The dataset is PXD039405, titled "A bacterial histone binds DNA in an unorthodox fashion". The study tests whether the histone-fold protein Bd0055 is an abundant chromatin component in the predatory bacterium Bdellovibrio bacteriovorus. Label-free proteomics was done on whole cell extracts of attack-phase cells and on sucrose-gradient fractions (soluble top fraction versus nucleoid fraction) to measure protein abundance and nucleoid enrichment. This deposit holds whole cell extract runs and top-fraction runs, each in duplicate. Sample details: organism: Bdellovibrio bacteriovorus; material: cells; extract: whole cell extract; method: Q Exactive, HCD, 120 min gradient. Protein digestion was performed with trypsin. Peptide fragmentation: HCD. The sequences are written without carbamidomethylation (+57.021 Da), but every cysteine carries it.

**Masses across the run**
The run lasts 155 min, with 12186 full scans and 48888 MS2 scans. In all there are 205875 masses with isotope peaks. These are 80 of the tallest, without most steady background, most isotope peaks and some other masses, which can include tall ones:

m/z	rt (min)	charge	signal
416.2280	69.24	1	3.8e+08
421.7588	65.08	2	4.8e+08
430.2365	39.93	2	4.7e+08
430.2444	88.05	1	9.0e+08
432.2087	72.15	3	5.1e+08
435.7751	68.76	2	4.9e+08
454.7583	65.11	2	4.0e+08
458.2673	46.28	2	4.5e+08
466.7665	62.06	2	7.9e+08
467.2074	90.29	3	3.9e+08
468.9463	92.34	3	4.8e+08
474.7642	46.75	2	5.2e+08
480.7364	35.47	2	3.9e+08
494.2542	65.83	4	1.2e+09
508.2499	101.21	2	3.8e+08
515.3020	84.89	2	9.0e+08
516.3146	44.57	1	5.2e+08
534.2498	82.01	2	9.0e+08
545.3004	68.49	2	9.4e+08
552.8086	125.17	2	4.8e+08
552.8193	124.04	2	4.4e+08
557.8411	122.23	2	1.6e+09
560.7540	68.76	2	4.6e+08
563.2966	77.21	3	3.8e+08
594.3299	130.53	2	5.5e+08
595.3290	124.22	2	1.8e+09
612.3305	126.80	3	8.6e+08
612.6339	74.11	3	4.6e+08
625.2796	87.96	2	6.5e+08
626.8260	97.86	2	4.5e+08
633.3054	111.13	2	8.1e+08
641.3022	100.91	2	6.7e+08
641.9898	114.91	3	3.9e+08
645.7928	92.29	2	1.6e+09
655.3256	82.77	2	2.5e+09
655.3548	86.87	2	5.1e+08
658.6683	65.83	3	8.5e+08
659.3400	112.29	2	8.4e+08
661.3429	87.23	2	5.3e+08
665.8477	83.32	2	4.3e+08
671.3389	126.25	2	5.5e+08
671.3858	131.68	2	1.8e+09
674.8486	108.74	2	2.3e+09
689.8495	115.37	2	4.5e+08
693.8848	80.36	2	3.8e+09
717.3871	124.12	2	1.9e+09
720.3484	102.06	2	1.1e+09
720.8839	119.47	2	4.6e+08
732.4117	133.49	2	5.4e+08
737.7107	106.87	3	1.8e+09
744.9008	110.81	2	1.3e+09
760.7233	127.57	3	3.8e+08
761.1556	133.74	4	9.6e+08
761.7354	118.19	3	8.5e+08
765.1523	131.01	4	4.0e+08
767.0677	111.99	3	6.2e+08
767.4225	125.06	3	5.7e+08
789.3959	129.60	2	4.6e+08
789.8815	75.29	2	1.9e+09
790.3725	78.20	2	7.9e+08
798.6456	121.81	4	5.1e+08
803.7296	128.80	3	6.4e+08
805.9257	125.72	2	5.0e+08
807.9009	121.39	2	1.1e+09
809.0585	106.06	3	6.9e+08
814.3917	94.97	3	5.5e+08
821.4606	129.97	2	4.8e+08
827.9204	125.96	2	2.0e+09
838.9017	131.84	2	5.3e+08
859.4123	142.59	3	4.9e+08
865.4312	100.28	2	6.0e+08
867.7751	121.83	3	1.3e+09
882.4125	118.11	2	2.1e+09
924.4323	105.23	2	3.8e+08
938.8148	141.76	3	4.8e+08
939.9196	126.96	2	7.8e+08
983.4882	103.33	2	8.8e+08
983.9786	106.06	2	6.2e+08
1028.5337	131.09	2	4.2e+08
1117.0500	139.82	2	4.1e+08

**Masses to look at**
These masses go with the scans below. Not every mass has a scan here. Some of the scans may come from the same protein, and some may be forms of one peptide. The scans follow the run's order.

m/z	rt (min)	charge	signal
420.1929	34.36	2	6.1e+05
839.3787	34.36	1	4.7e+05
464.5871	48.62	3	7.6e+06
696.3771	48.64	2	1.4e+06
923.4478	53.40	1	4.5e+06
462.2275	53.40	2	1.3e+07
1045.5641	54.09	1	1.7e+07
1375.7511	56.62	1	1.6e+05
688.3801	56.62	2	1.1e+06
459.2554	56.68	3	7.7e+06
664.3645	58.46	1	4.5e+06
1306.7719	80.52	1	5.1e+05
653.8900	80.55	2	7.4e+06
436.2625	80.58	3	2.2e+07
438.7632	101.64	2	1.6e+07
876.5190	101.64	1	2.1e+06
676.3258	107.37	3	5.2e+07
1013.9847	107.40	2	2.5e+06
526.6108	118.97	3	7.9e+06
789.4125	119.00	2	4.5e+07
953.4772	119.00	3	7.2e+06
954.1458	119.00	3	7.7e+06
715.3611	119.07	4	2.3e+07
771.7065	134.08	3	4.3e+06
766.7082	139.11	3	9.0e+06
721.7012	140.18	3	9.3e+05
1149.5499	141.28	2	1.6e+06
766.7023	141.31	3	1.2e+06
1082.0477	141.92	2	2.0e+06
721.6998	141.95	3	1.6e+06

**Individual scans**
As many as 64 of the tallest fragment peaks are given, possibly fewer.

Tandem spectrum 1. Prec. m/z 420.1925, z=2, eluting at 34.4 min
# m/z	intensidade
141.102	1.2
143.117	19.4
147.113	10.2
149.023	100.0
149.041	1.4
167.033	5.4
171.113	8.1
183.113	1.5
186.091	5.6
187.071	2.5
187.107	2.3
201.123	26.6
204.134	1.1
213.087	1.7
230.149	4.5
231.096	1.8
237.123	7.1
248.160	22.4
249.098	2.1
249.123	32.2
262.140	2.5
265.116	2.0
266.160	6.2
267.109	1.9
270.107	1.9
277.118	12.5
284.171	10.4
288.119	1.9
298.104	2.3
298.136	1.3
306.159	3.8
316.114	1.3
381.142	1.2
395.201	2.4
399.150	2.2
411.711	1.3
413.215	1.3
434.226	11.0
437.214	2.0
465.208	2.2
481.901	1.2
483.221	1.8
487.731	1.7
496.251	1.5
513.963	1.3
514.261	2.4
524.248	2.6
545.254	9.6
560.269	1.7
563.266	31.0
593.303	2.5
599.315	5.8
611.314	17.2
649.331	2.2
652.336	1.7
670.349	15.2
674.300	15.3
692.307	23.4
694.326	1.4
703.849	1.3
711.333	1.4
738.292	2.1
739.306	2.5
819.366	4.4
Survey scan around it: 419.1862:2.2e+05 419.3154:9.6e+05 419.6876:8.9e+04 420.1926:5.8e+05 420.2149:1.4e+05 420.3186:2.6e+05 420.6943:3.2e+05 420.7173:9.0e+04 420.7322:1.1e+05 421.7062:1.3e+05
Call: FEEGETK
Confidence: 0.99
Lower-ranked matches: -
From: Phosphoglycerate kinase (pgk, P62410)
Peak annotations: 147.11 = y(1); 248.16 = y(2); 434.23 = y(4); 563.27 = y(5); 692.31 = y(6); 277.12 = b(2); 230.15 = y(2)-H2O; 545.25 = y(5)-H2O; 674.30 = y(6)-H2O; 249.12 = a(2); 270.11 = internal-GET-H2O; 288.12 = internal-GET; 298.10 = internal-EEG-H2O; 316.11 = internal-EEG

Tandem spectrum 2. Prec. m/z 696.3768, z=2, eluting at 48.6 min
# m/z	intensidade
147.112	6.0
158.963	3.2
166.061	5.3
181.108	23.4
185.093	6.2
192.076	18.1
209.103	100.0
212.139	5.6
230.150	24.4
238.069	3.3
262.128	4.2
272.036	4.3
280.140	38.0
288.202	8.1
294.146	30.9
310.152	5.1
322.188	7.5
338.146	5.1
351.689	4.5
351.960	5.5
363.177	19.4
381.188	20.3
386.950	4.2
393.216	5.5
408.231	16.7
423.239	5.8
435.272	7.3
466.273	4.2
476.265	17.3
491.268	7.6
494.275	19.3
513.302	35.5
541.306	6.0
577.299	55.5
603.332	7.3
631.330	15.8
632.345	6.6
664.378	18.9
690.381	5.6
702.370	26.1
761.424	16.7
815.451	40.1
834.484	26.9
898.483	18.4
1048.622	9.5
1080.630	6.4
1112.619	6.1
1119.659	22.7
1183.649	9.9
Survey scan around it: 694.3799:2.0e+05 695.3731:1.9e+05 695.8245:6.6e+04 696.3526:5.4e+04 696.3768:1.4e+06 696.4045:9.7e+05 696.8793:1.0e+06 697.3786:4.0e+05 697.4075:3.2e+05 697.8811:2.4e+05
Call: AHATIHALPSVM(+15.99)K
Confidence: 0.99
Lower-ranked matches: -
From: Phosphoglycerate kinase (pgk, P62410)
Peak annotations: 147.11 = y(1); 294.15 = y(2); 393.22 = y(3); 577.30 = y(5); 690.38 = y(6); 761.42 = y(7); 898.48 = y(8); 1112.62 = y(10); 1183.65 = y(11); 209.10 = b(2); 280.14 = b(3); 381.19 = b(4); 494.28 = b(5); 631.33 = b(6); 702.37 = b(7); 351.69 = b(7)++; 815.45 = b(8); 408.23 = b(8)++; 230.15 = y(2)-CH4SO; 513.30 = y(5)-CH4SO; 834.48 = y(8)-CH4SO; 1119.66 = y(11)-CH4SO; 262.13 = b(3)-H2O; 363.18 = b(4)-H2O; 476.27 = b(5)-H2O; 491.27 = b(10)-H2O++; 181.11 = a(2); 466.27 = a(5); 603.33 = a(6); 664.38 = precursor-CH4SO++; 185.09 = internal-PS; 310.15 = internal-HAT; 322.19 = internal-IHA; 435.27 = internal-IHAL

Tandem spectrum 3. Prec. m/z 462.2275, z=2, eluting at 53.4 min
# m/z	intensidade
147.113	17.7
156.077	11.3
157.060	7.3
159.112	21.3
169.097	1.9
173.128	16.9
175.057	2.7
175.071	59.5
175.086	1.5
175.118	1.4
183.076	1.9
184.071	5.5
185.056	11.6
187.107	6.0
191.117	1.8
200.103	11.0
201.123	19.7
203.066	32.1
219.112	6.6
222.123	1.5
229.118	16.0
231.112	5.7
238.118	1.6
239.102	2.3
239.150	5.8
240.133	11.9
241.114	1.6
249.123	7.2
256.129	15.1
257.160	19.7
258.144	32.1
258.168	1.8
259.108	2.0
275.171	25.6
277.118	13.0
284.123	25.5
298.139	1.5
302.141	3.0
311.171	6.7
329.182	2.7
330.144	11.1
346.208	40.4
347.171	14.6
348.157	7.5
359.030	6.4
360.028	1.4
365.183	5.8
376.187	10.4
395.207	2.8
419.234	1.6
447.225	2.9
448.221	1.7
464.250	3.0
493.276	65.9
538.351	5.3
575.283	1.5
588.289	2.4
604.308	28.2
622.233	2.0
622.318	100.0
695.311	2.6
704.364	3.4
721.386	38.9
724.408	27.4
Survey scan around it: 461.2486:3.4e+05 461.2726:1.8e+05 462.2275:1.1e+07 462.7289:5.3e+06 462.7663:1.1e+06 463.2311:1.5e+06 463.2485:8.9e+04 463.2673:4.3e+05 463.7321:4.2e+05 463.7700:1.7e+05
Call: DSVEFAQK
Confidence: 0.99
Lower-ranked matches: -
From: Phosphoglycerate kinase (pgk, P62410)
Peak annotations: 147.11 = y(1); 275.17 = y(2); 346.21 = y(3); 493.28 = y(4); 622.32 = y(5); 721.39 = y(6); 203.07 = b(2); 257.16 = y(2)-H2O; 258.14 = y(2)-NH3; 329.18 = y(3)-NH3; 604.31 = y(5)-H2O; 704.36 = y(6)-NH3; 185.06 = b(2)-H2O; 284.12 = b(3)-H2O; 175.07 = a(2); 159.11 = internal-SV-CO; 169.10 = internal-SV-H2O; 187.11 = internal-SV; 191.12 = internal-FA-CO; 200.10 = internal-AQ; 201.12 = internal-VE-CO; 219.11 = internal-FA; 229.12 = internal-VE; 249.12 = internal-EF-CO; 259.11 = internal-EF-H2O; 277.12 = internal-EF; 330.14 = internal-EFA-H2O; 347.17 = internal-FAQ; 348.16 = internal-EFA; 376.19 = internal-VEF; 447.23 = internal-VEFA

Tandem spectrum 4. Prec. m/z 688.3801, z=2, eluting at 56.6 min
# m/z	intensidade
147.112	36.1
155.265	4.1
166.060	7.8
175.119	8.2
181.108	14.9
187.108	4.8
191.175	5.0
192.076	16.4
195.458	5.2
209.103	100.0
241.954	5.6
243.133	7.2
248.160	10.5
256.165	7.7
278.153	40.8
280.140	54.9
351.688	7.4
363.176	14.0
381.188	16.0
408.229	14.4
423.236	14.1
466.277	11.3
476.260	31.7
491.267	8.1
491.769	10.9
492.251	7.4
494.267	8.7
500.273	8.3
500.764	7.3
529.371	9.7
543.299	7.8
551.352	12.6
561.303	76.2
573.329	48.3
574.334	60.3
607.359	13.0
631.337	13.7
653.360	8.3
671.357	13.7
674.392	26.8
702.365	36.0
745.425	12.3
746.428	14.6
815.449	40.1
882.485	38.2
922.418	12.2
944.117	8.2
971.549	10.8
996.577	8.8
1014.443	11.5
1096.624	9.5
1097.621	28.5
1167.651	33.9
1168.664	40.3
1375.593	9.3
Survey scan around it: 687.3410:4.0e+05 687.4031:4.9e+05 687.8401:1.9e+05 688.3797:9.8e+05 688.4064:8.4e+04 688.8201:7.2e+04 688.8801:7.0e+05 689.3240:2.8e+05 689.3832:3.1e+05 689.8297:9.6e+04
Against scan 2, the neutral mass is about 15.99 Da lighter. Recurring here: that scan's b(4), b(5), b(6), b(7), b(7)++, b(8), b(8)++ and y(1). Moved by the same mass: scan 2's y(2) to 278.15, y(5) to 561.30, y(6) to 674.39, y(7) to 745.43, y(8) to 882.49.
Call: AHATIHALPSVMK
Confidence: 0.99
Lower-ranked matches: -
From: Phosphoglycerate kinase (pgk, P62410)
Peak annotations: 147.11 = y(1); 278.15 = y(2); 561.30 = y(5); 674.39 = y(6); 745.43 = y(7); 882.49 = y(8); 1096.62 = y(10); 1167.65 = y(11); 209.10 = b(2); 280.14 = b(3); 381.19 = b(4); 494.27 = b(5); 631.34 = b(6); 702.37 = b(7); 351.69 = b(7)++; 815.45 = b(8); 408.23 = b(8)++; 500.27 = b(10)++; 543.30 = y(5)-H2O; 363.18 = b(4)-H2O; 476.26 = b(5)-H2O; 491.27 = b(10)-H2O++; 181.11 = a(2); 466.28 = a(5); 187.11 = internal-SV; 423.24 = internal-HATI; 1168.66 = y(11) 13C

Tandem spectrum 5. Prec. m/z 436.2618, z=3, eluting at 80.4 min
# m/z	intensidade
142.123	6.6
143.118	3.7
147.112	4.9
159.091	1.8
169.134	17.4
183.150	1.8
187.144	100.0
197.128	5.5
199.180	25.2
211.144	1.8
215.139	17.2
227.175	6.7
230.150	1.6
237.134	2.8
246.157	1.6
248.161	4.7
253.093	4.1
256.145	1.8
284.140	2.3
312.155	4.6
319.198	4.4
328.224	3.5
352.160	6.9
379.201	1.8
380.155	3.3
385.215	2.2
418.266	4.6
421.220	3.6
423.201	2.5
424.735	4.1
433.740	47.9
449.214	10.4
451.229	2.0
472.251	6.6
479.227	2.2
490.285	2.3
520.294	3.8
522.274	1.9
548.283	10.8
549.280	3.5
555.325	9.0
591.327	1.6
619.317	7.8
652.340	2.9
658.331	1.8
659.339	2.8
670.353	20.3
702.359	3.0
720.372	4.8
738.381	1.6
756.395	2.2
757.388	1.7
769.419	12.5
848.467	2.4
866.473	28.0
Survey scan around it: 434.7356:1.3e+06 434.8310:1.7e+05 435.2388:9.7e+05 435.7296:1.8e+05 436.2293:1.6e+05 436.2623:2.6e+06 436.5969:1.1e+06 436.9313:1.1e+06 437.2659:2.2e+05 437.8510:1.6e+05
Call: TILLPVDHVATK
Confidence: 0.99
Lower-ranked matches: -
From: Phosphoglycerate kinase (pgk, P62410)
Peak annotations: 147.11 = y(1); 248.16 = y(2); 319.20 = y(3); 418.27 = y(4); 555.33 = y(5); 670.35 = y(6); 769.42 = y(7); 385.22 = y(7)++; 866.47 = y(8); 433.74 = y(8)++; 490.29 = y(9)++; 215.14 = b(2); 328.22 = b(3); 230.15 = y(2)-H2O; 652.34 = y(6)-H2O; 848.47 = y(8)-H2O; 424.74 = y(8)-H2O++; 197.13 = b(2)-H2O; 187.14 = a(2); 183.15 = internal-LP-CO; 199.18 = internal-IL-CO; 211.14 = internal-LP; 227.18 = internal-IL; 237.13 = internal-HV; 253.09 = internal-DH; 312.16 = internal-PVD; 352.16 = internal-VDH; 423.20 = internal-DHVA; 449.21 = internal-PVDH; 451.23 = internal-VDHV; 548.28 = internal-PVDHV; 619.32 = internal-PVDHVA

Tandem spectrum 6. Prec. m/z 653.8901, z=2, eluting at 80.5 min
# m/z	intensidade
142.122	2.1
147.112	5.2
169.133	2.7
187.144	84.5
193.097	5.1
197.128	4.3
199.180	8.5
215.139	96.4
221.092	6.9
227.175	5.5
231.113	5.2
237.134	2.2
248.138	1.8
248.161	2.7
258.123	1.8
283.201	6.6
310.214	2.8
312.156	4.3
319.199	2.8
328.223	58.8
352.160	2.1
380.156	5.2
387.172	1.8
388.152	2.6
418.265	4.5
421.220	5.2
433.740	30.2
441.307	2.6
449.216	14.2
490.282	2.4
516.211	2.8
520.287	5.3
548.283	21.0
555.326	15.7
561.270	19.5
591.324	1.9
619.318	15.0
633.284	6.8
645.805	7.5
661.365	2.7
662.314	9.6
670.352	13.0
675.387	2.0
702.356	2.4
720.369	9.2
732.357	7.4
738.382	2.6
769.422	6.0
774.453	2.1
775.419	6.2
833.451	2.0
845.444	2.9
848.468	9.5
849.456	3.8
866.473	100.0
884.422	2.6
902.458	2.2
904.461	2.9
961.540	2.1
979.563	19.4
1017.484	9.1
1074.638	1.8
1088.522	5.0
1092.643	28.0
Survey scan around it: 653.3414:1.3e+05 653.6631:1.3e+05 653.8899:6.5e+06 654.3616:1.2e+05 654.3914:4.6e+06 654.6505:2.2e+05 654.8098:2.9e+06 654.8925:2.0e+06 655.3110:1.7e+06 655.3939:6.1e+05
Same neutral mass as scan 5, in a different charge state and at about the same time. Shared peaks include that scan's y(3), y(4), y(5), y(6), y(7), y(8), y(8)++ and y(9)++.
Call: TILLPVDHVATK
Confidence: 0.99
Lower-ranked matches: -
From: Phosphoglycerate kinase (pgk, P62410)
Peak annotations: 147.11 = y(1); 248.16 = y(2); 319.20 = y(3); 418.27 = y(4); 555.33 = y(5); 670.35 = y(6); 769.42 = y(7); 866.47 = y(8); 433.74 = y(8)++; 979.56 = y(9); 490.28 = y(9)++; 1092.64 = y(10); 215.14 = b(2); 328.22 = b(3); 441.31 = b(4); 848.47 = y(8)-H2O; 961.54 = y(9)-H2O; 1074.64 = y(10)-H2O; 197.13 = b(2)-H2O; 310.21 = b(3)-H2O; 187.14 = a(2); 199.18 = internal-IL-CO; 227.18 = internal-IL; 237.13 = internal-HV; 312.16 = internal-PVD; 352.16 = internal-VDH; 449.22 = internal-PVDH; 548.28 = internal-PVDHV; 619.32 = internal-PVDHVA

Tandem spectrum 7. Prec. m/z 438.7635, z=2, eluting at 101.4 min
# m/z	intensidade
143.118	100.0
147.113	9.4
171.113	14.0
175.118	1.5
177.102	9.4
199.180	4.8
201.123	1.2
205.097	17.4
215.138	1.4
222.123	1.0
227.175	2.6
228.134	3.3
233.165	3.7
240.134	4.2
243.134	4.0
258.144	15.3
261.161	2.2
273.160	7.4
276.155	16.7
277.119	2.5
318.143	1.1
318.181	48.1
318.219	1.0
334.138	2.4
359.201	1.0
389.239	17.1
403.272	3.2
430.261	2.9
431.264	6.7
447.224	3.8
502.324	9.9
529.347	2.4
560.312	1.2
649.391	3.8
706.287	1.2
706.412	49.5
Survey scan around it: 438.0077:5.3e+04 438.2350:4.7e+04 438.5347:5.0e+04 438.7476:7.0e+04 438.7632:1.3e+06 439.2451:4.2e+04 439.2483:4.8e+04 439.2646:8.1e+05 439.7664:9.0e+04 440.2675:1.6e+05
Call: GIGFLIEK
Confidence: 0.99
Lower-ranked matches: -
From: Phosphoglycerate kinase (pgk, P62410)
Peak annotations: 147.11 = y(1); 276.16 = y(2); 389.24 = y(3); 502.32 = y(4); 649.39 = y(5); 706.41 = y(6); 171.11 = b(2); 228.13 = b(3); 258.14 = y(2)-H2O; 143.12 = a(2); 177.10 = internal-GF-CO; 199.18 = internal-LI-CO; 205.10 = internal-GF; 215.14 = internal-IE-CO; 227.18 = internal-LI; 233.17 = internal-FL-CO; 243.13 = internal-IE; 261.16 = internal-FL; 318.18 = internal-IGF; 431.26 = internal-IGFL

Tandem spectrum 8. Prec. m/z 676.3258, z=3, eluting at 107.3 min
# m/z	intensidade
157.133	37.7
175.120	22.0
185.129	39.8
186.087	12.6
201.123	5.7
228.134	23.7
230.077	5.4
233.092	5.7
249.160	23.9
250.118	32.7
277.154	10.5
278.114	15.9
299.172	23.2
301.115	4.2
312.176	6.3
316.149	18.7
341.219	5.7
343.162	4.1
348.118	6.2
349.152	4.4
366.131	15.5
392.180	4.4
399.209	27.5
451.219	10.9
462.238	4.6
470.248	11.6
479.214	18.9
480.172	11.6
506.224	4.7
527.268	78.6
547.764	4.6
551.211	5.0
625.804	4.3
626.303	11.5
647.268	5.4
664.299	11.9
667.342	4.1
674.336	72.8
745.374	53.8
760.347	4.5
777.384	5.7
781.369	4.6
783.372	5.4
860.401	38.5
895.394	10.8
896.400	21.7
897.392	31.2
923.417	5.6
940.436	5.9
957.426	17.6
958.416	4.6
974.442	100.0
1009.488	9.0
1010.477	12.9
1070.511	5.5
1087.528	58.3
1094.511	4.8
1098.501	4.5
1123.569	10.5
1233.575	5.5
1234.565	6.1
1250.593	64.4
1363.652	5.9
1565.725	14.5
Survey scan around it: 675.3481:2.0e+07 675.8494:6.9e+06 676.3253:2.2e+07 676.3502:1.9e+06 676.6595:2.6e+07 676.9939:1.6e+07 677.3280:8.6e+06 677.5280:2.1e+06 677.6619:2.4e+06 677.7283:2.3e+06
Call: IANYSDIYINDAFGASHR
Confidence: 0.99
Lower-ranked matches: -
From: Phosphoglycerate kinase (pgk, P62410)
Peak annotations: 175.12 = y(1); 312.18 = y(2); 399.21 = y(3); 470.25 = y(4); 527.27 = y(5); 674.34 = y(6); 745.37 = y(7); 860.40 = y(8); 974.44 = y(9); 1087.53 = y(10); 1250.59 = y(11); 625.80 = y(11)++; 1565.73 = y(14); 783.37 = y(14)++; 185.13 = b(2); 299.17 = b(3); 462.24 = b(4); 664.30 = b(6); 777.38 = b(7); 940.44 = b(8); 479.21 = y(9)-NH3++; 1070.51 = y(10)-NH3; 1233.58 = y(11)-NH3; 647.27 = b(6)-NH3; 760.35 = b(7)-NH3; 923.42 = b(8)-NH3; 157.13 = a(2); 186.09 = internal-AN; 228.13 = internal-IN; 230.08 = internal-ND; 249.16 = internal-IY-CO; 250.12 = internal-NY-CO; 277.15 = internal-IY; 278.11 = internal-NY; 301.12 = internal-NDA; 316.15 = internal-SDI; 343.16 = internal-IND; 348.12 = internal-YSD-H2O; 349.15 = internal-ANY; 366.13 = internal-YSD; 392.18 = internal-DIY; 480.17 = internal-NYSD; 506.22 = internal-YIND

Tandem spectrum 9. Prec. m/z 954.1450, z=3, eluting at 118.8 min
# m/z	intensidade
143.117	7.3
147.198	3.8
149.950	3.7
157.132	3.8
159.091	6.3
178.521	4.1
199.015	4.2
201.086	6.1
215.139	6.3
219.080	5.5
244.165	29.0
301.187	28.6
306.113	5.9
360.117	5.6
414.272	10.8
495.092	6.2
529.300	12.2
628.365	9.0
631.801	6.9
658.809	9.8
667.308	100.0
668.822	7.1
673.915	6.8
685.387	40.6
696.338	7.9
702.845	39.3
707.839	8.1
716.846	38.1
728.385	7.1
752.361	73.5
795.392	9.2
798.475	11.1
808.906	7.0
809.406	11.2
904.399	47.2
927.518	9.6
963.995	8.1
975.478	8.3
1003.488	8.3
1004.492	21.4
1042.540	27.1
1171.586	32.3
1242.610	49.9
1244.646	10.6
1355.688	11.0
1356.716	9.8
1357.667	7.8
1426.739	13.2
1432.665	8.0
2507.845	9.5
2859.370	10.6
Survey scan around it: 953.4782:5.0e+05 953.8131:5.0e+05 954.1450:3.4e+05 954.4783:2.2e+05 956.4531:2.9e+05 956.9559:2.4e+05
Call: GITDTAHAHVTNDVAIAEDELGVDIGPK via the M+2 peak
Confidence: 0.99
Lower-ranked matches: -
From: Phosphoglycerate kinase (pgk, P62410)
Peak annotations: 244.17 = y(2); 301.19 = y(3); 414.27 = y(4); 529.30 = y(5); 628.37 = y(6); 685.39 = y(7); 798.48 = y(8); 927.52 = y(9); 1042.54 = y(10); 1171.59 = y(11); 1242.61 = y(12); 1355.69 = y(13); 1426.74 = y(14); 696.34 = b(7); 1003.49 = b(10); 667.31 = b(13)++; 1432.67 = b(14); 716.85 = b(14)++; 752.36 = b(15)++; 808.91 = b(16)++; 658.81 = b(13)-NH3++; 707.84 = b(14)-H2O++; 143.12 = a(2); 201.09 = internal-AE; 215.14 = internal-IT; 809.41 = b(16)++ 13C; 1004.49 = b(10) 13C

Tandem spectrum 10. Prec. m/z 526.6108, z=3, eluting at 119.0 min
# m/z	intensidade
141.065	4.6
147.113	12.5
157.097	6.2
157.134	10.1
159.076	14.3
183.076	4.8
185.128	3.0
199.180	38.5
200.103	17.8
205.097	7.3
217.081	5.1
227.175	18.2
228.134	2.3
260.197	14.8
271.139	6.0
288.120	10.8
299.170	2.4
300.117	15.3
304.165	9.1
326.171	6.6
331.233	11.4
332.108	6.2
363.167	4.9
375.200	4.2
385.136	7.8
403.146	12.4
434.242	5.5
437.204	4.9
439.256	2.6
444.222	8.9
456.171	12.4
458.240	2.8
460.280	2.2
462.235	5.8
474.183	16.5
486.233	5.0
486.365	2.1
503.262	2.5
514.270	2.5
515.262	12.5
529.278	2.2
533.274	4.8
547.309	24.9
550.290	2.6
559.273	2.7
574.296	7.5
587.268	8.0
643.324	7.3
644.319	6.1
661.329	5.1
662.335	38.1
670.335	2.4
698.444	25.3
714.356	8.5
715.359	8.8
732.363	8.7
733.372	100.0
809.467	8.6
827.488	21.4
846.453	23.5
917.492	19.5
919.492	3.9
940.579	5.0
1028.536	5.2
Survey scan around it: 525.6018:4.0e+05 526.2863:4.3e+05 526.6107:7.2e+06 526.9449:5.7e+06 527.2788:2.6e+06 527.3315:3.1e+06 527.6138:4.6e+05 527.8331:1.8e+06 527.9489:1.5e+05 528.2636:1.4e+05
Call: GTFGVAQAIADSEAIK
Confidence: 0.99
Lower-ranked matches: -
From: Phosphoglycerate kinase (pgk, P62410)
Peak annotations: 147.11 = y(1); 260.20 = y(2); 331.23 = y(3); 460.28 = y(4); 547.31 = y(5); 662.34 = y(6); 733.37 = y(7); 846.45 = y(8); 917.49 = y(9); 159.08 = b(2); 363.17 = b(4); 462.24 = b(5); 533.27 = b(6); 661.33 = b(7); 732.36 = b(8); 644.32 = y(6)-H2O; 715.36 = y(7)-H2O; 514.27 = y(10)-H2O++; 550.29 = y(11)-NH3++; 141.07 = b(2)-H2O; 444.22 = b(5)-H2O; 515.26 = b(6)-H2O; 643.32 = b(7)-H2O; 714.36 = b(8)-H2O; 434.24 = a(5); 157.10 = internal-GV; 157.13 = internal-AI-CO; 185.13 = internal-AI; 200.10 = internal-AQ; 205.10 = internal-FG; 217.08 = internal-SE; 228.13 = internal-GVA; 271.14 = internal-AQA; 288.12 = internal-SEA; 299.17 = internal-VAQ; 304.17 = internal-FGV; 332.11 = internal-DSE; 375.20 = internal-FGVA; 403.15 = internal-ADSE

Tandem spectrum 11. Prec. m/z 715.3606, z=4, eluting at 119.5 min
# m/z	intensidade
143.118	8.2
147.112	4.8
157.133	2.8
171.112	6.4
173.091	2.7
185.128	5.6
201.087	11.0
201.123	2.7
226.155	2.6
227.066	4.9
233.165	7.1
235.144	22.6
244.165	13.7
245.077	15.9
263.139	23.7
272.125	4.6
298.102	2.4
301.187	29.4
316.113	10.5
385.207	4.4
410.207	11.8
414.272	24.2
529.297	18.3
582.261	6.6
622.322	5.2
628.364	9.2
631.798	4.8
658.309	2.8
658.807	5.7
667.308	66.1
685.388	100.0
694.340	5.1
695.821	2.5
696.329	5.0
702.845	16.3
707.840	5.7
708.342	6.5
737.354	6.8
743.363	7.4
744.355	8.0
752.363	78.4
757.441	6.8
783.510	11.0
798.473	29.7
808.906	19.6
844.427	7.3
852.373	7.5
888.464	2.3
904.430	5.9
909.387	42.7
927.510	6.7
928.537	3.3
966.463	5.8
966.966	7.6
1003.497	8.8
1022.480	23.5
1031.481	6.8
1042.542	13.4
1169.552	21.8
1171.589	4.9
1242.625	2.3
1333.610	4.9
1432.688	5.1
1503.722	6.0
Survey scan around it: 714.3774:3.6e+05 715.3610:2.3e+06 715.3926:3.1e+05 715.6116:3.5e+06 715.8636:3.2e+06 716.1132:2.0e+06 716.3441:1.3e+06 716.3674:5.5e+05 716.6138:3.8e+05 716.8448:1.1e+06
Call: GITDTAHAHVTNDVAIAEDELGVDIGPK
Confidence: 0.99
Lower-ranked matches: -
From: Phosphoglycerate kinase (pgk, P62410)
Peak annotations: 147.11 = y(1); 244.17 = y(2); 301.19 = y(3); 414.27 = y(4); 529.30 = y(5); 628.36 = y(6); 685.39 = y(7); 798.47 = y(8); 927.51 = y(9); 1042.54 = y(10); 1171.59 = y(11); 1242.63 = y(12); 171.11 = b(2); 696.33 = b(7); 904.43 = b(9); 1003.50 = b(10); 1333.61 = b(13); 667.31 = b(13)++; 1432.69 = b(14); 1503.72 = b(15); 752.36 = b(15)++; 808.91 = b(16)++; 844.43 = b(17)++; 966.46 = b(19)++; 744.36 = b(22)+++; 226.16 = y(2)-H2O; 658.31 = b(13)-H2O++; 658.81 = b(13)-NH3++; 707.84 = b(14)-H2O++; 708.34 = b(14)-NH3++; 743.36 = b(15)-H2O++; 1022.48 = b(20)-NH3++; 143.12 = a(2); 157.13 = internal-AI-CO; 173.09 = internal-TA; 185.13 = internal-AI; 201.09 = internal-AE; 201.12 = internal-VT; 227.07 = internal-ED-H2O; 245.08 = internal-ED; 272.13 = internal-GVD; 298.10 = internal-AED-H2O; 316.11 = internal-AED; 385.21 = internal-AIAE; 966.97 = b(19)++ 13C

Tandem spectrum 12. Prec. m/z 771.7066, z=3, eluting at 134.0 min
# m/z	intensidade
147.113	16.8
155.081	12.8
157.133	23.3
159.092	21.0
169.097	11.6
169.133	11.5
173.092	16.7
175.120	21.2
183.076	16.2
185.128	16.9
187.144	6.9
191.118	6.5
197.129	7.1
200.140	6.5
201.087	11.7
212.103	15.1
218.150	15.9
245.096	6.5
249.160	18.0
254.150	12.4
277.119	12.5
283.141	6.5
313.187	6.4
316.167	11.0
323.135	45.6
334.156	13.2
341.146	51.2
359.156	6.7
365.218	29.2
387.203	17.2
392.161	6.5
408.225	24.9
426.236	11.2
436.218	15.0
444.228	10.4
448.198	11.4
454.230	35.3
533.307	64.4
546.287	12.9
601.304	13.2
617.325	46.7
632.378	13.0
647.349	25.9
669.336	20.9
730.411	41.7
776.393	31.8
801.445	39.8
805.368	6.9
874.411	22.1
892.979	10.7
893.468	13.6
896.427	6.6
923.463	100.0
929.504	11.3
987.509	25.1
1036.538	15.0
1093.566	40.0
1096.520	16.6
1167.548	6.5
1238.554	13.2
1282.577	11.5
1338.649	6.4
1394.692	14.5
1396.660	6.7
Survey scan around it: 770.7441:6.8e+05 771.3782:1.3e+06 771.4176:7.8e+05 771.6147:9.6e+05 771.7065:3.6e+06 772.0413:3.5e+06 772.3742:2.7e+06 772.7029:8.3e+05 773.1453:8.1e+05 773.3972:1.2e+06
Call: EAGTIFWNGPM(+15.99)GIFENPAFAK
Confidence: 0.99
Lower-ranked matches: -
From: Phosphoglycerate kinase (pgk, P62410)
Peak annotations: 147.11 = y(1); 218.15 = y(2); 365.22 = y(3); 533.31 = y(5); 647.35 = y(6); 776.39 = y(7); 923.46 = y(8); 1036.54 = y(9); 1093.57 = y(10); 669.34 = y(12)++; 201.09 = b(2); 359.16 = b(4); 200.14 = y(2)-H2O; 183.08 = b(2)-H2O; 341.15 = b(4)-H2O; 454.23 = b(5)-H2O; 173.09 = a(2); 155.08 = internal-GP; 169.10 = internal-PA; 212.10 = internal-NP; 245.10 = internal-PM(+15.99); 277.12 = internal-FE; 283.14 = internal-NPA; 316.17 = internal-PAF; 334.16 = internal-FW; 387.20 = internal-PAFA; 448.20 = internal-FWN; 159.09 = imm. W

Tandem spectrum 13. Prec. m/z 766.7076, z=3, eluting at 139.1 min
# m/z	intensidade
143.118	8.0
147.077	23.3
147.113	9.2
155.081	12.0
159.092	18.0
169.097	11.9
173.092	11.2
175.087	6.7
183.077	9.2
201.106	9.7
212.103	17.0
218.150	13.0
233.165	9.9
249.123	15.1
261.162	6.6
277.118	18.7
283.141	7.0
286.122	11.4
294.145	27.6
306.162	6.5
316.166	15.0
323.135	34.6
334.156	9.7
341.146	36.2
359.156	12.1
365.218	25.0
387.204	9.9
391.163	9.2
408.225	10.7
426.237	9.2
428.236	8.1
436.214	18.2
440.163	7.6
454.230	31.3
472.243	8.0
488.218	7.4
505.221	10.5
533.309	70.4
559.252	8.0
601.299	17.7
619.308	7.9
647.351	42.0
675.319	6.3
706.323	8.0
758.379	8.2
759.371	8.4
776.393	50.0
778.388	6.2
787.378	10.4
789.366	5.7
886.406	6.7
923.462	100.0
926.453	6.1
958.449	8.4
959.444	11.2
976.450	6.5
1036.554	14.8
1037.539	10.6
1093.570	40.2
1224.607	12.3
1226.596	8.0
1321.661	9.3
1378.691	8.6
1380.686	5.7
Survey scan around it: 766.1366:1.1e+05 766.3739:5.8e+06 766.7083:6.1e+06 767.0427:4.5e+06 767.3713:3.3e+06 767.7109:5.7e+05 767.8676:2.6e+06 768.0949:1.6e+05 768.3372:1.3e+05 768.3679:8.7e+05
Call: EAGTIFWNGPMGIFENPAFAK via the M+1 peak
Confidence: 0.99
Lower-ranked matches: -
From: Phosphoglycerate kinase (pgk, P62410)
Peak annotations: 147.11 = y(1); 218.15 = y(2); 365.22 = y(3); 533.31 = y(5); 647.35 = y(6); 776.39 = y(7); 923.46 = y(8); 1036.55 = y(9); 1093.57 = y(10); 1224.61 = y(11); 1321.66 = y(12); 1378.69 = y(13); 359.16 = b(4); 472.24 = b(5); 619.31 = b(6); 976.45 = b(9); 758.38 = y(7)-H2O; 759.37 = y(7)-NH3; 183.08 = b(2)-H2O; 341.15 = b(4)-H2O; 454.23 = b(5)-H2O; 601.30 = b(6)-H2O; 787.38 = b(7)-H2O; 958.45 = b(9)-H2O; 173.09 = a(2); 155.08 = internal-GP; 169.10 = internal-PA; 212.10 = internal-NP; 233.17 = internal-IF-CO; 249.12 = internal-FE-CO; 261.16 = internal-IF; 277.12 = internal-FE; 283.14 = internal-NPA; 286.12 = internal-GPM; 306.16 = internal-FW-CO; 316.17 = internal-PAF; 334.16 = internal-FW; 387.20 = internal-PAFA; 391.16 = internal-FEN; 488.22 = internal-FENP; 505.22 = internal-FWNG; 675.32 = internal-PMGIFE; 159.09 = imm. W; 959.44 = b(9)-H2O 13C

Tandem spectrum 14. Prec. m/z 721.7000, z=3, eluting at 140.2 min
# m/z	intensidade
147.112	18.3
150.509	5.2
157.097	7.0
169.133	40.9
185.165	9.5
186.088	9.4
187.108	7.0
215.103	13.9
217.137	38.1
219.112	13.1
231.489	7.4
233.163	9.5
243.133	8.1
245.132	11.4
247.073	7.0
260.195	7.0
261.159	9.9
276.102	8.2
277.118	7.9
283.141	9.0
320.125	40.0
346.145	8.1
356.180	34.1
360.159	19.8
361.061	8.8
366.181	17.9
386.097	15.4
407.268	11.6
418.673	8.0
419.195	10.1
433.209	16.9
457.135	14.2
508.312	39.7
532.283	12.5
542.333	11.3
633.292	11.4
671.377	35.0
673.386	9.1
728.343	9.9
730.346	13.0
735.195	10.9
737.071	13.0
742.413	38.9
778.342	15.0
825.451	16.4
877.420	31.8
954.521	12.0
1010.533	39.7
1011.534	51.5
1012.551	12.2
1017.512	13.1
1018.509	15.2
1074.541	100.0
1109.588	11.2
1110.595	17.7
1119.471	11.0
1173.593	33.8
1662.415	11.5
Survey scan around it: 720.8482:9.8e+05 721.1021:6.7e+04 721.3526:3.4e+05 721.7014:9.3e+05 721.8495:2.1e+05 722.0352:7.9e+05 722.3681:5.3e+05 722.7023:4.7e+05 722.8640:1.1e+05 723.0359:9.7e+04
Call: LMDVVDGFIVGGAM(+15.99)AYTFLK
Confidence: 0.99
Lower-ranked matches: -
From: Phosphoglycerate kinase (pgk, P62410)
Peak annotations: 147.11 = y(1); 260.20 = y(2); 407.27 = y(3); 508.31 = y(4); 671.38 = y(5); 742.41 = y(6); 1017.51 = y(9); 1074.54 = y(10); 1173.59 = y(11); 245.13 = b(2); 360.16 = b(3); 730.35 = b(7); 877.42 = b(8); 825.45 = y(7)-CH4SO; 1010.53 = y(10)-CH4SO; 217.14 = a(2); 186.09 = internal-GGA; 276.10 = internal-GAM(+15.99); 320.13 = internal-DGF; 346.15 = internal-MDV; 419.20 = internal-VDGF; 433.21 = internal-DGFI; 1018.51 = y(9) 13C

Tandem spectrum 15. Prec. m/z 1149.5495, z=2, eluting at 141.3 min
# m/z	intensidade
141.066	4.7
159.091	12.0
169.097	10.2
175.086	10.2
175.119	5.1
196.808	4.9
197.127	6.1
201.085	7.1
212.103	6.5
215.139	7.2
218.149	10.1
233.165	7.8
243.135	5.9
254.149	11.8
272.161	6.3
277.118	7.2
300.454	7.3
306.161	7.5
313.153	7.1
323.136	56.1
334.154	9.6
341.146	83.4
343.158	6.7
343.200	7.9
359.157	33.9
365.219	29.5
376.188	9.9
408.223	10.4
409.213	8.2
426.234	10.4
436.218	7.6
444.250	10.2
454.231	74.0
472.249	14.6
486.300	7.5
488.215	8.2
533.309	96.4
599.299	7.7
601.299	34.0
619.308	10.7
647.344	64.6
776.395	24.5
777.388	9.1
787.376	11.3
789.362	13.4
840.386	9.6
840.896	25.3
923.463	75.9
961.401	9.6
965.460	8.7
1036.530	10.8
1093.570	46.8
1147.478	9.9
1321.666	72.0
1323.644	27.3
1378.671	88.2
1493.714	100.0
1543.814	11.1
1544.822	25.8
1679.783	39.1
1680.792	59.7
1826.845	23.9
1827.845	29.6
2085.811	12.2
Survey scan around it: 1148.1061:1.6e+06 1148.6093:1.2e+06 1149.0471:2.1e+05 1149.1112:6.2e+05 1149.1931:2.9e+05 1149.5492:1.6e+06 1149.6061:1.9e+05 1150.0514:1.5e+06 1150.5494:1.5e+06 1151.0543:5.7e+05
Compared with scan 12, this peptide measures about 15.01 Da lighter. The peaks in common include scan 12's y(2), y(3), y(5), y(6), y(7), y(8), y(9) and y(10).
Call: EAGTIFWN(+0.98)GPMGIFENPAFAK
Confidence: 0.99
Lower-ranked matches: -
From: Phosphoglycerate kinase (pgk, P62410)
Peak annotations: 218.15 = y(2); 365.22 = y(3); 533.31 = y(5); 647.34 = y(6); 776.40 = y(7); 923.46 = y(8); 1036.53 = y(9); 1093.57 = y(10); 1321.67 = y(12); 1378.67 = y(13); 1493.71 = y(14); 1679.78 = y(15); 840.39 = y(15)++; 1826.85 = y(16); 201.09 = b(2); 359.16 = b(4); 472.25 = b(5); 619.31 = b(6); 341.15 = b(4)-H2O; 454.23 = b(5)-H2O; 601.30 = b(6)-H2O; 787.38 = b(7)-H2O; 169.10 = internal-PA; 197.13 = internal-TI-H2O; 212.10 = internal-NP; 215.14 = internal-TI; 254.15 = internal-GTI-H2O; 272.16 = internal-GTI; 277.12 = internal-FE; 306.16 = internal-FW-CO; 334.15 = internal-FW; 343.20 = internal-AGTI; 488.22 = internal-FENP; 159.09 = imm. W; 1680.79 = y(15) 13C; 1827.85 = y(16) 13C

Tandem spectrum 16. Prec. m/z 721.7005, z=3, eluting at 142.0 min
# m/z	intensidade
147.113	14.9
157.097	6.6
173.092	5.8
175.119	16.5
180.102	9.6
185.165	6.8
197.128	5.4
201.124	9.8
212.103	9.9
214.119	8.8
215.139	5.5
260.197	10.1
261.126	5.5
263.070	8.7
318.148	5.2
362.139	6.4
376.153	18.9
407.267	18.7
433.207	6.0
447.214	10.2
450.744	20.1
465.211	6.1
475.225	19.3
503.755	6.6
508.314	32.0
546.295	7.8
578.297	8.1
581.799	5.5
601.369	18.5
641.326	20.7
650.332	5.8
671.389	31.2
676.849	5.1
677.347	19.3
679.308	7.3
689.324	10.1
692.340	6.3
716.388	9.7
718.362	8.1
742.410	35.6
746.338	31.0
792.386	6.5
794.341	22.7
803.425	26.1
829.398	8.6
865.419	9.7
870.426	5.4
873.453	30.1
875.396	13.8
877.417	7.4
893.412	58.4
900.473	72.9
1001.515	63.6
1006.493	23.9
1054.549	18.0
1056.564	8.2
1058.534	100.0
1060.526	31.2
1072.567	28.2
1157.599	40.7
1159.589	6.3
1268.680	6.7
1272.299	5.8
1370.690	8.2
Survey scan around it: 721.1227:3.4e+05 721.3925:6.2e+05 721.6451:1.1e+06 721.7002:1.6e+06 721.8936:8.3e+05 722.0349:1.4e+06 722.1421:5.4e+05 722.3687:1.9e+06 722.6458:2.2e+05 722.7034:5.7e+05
The same precursor as scan 14, but 2 min later. A modification may sit on another residue here, which would move the fragments between the two sites. Recurring here: scan 14's y(1), y(2), y(3), y(4) and y(6).
Call: LM(+15.99)DVVDGFIVGGAMAYTFLK
Confidence: 0.99
Lower-ranked matches: -
From: Phosphoglycerate kinase (pgk, P62410)
Peak annotations: 147.11 = y(1); 260.20 = y(2); 407.27 = y(3); 508.31 = y(4); 742.41 = y(6); 873.45 = y(7); 1001.52 = y(9); 1058.53 = y(10); 1157.60 = y(11); 261.13 = b(2); 376.15 = b(3); 475.23 = b(4); 689.32 = b(6); 746.34 = b(7); 893.41 = b(8); 1006.49 = b(9); 197.13 = b(2)-CH4SO; 875.40 = b(8)-H2O; 865.42 = a(8); 157.10 = internal-VG; 214.12 = internal-VGG; 263.07 = internal-M(+15.99)D; 362.14 = internal-M(+15.99)DV; 433.21 = internal-DGFI
Probably mixed in: ASAVENLREEVTAILTLATPSDEVVVR (4+, m/z 721.39): 175.12 = y(1); 601.37 = y(5); 803.43 = y(7); 1072.57 = y(10); 1370.69 = b(13)

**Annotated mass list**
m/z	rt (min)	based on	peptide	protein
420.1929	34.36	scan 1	FEEGETK	pgk
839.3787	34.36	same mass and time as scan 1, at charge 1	FEEGETK	pgk
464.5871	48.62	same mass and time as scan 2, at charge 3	AHATIHALPSVM(+15.99)K	pgk
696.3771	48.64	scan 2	AHATIHALPSVM(+15.99)K	pgk
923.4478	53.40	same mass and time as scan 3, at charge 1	DSVEFAQK	pgk
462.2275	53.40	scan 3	DSVEFAQK	pgk
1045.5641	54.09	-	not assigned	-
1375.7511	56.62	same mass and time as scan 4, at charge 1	AHATIHALPSVMK	pgk
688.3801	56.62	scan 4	AHATIHALPSVMK	pgk
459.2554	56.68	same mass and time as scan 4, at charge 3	AHATIHALPSVMK	pgk
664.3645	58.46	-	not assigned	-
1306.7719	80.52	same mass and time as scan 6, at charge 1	TILLPVDHVATK	pgk
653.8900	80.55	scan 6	TILLPVDHVATK	pgk
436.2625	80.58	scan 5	TILLPVDHVATK	pgk
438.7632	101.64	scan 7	GIGFLIEK	pgk
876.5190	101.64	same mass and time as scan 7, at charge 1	GIGFLIEK	pgk
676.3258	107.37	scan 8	IANYSDIYINDAFGASHR	pgk
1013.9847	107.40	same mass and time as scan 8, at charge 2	IANYSDIYINDAFGASHR	pgk
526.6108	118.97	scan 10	GTFGVAQAIADSEAIK	pgk
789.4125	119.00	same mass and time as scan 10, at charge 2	GTFGVAQAIADSEAIK	pgk
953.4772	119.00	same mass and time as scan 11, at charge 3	GITDTAHAHVTNDVAIAEDELGVDIGPK	pgk
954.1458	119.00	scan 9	GITDTAHAHVTNDVAIAEDELGVDIGPK via the M+2 peak	pgk
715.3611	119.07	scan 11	GITDTAHAHVTNDVAIAEDELGVDIGPK	pgk
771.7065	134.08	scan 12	EAGTIFWNGPM(+15.99)GIFENPAFAK	pgk
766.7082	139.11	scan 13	EAGTIFWNGPMGIFENPAFAK via the M+1 peak	pgk
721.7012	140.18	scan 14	LMDVVDGFIVGGAM(+15.99)AYTFLK	pgk
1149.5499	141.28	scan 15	EAGTIFWN(+0.98)GPMGIFENPAFAK	pgk
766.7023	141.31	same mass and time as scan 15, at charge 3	EAGTIFWN(+0.98)GPMGIFENPAFAK	pgk
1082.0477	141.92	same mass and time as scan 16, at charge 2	LM(+15.99)DVVDGFIVGGAMAYTFLK	pgk
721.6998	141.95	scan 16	LM(+15.99)DVVDGFIVGGAMAYTFLK	pgk

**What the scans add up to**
- Scans 1, 2, 3, 4, 5, 6, 7, 8, 9, 10, 11, 12, 13, 14, 15 and 16: 10 peptides of Phosphoglycerate kinase (pgk, P62410). These scans cover residues 124-169, 172-179, 214-233, 265-304 and 315-351 of its 401 residues.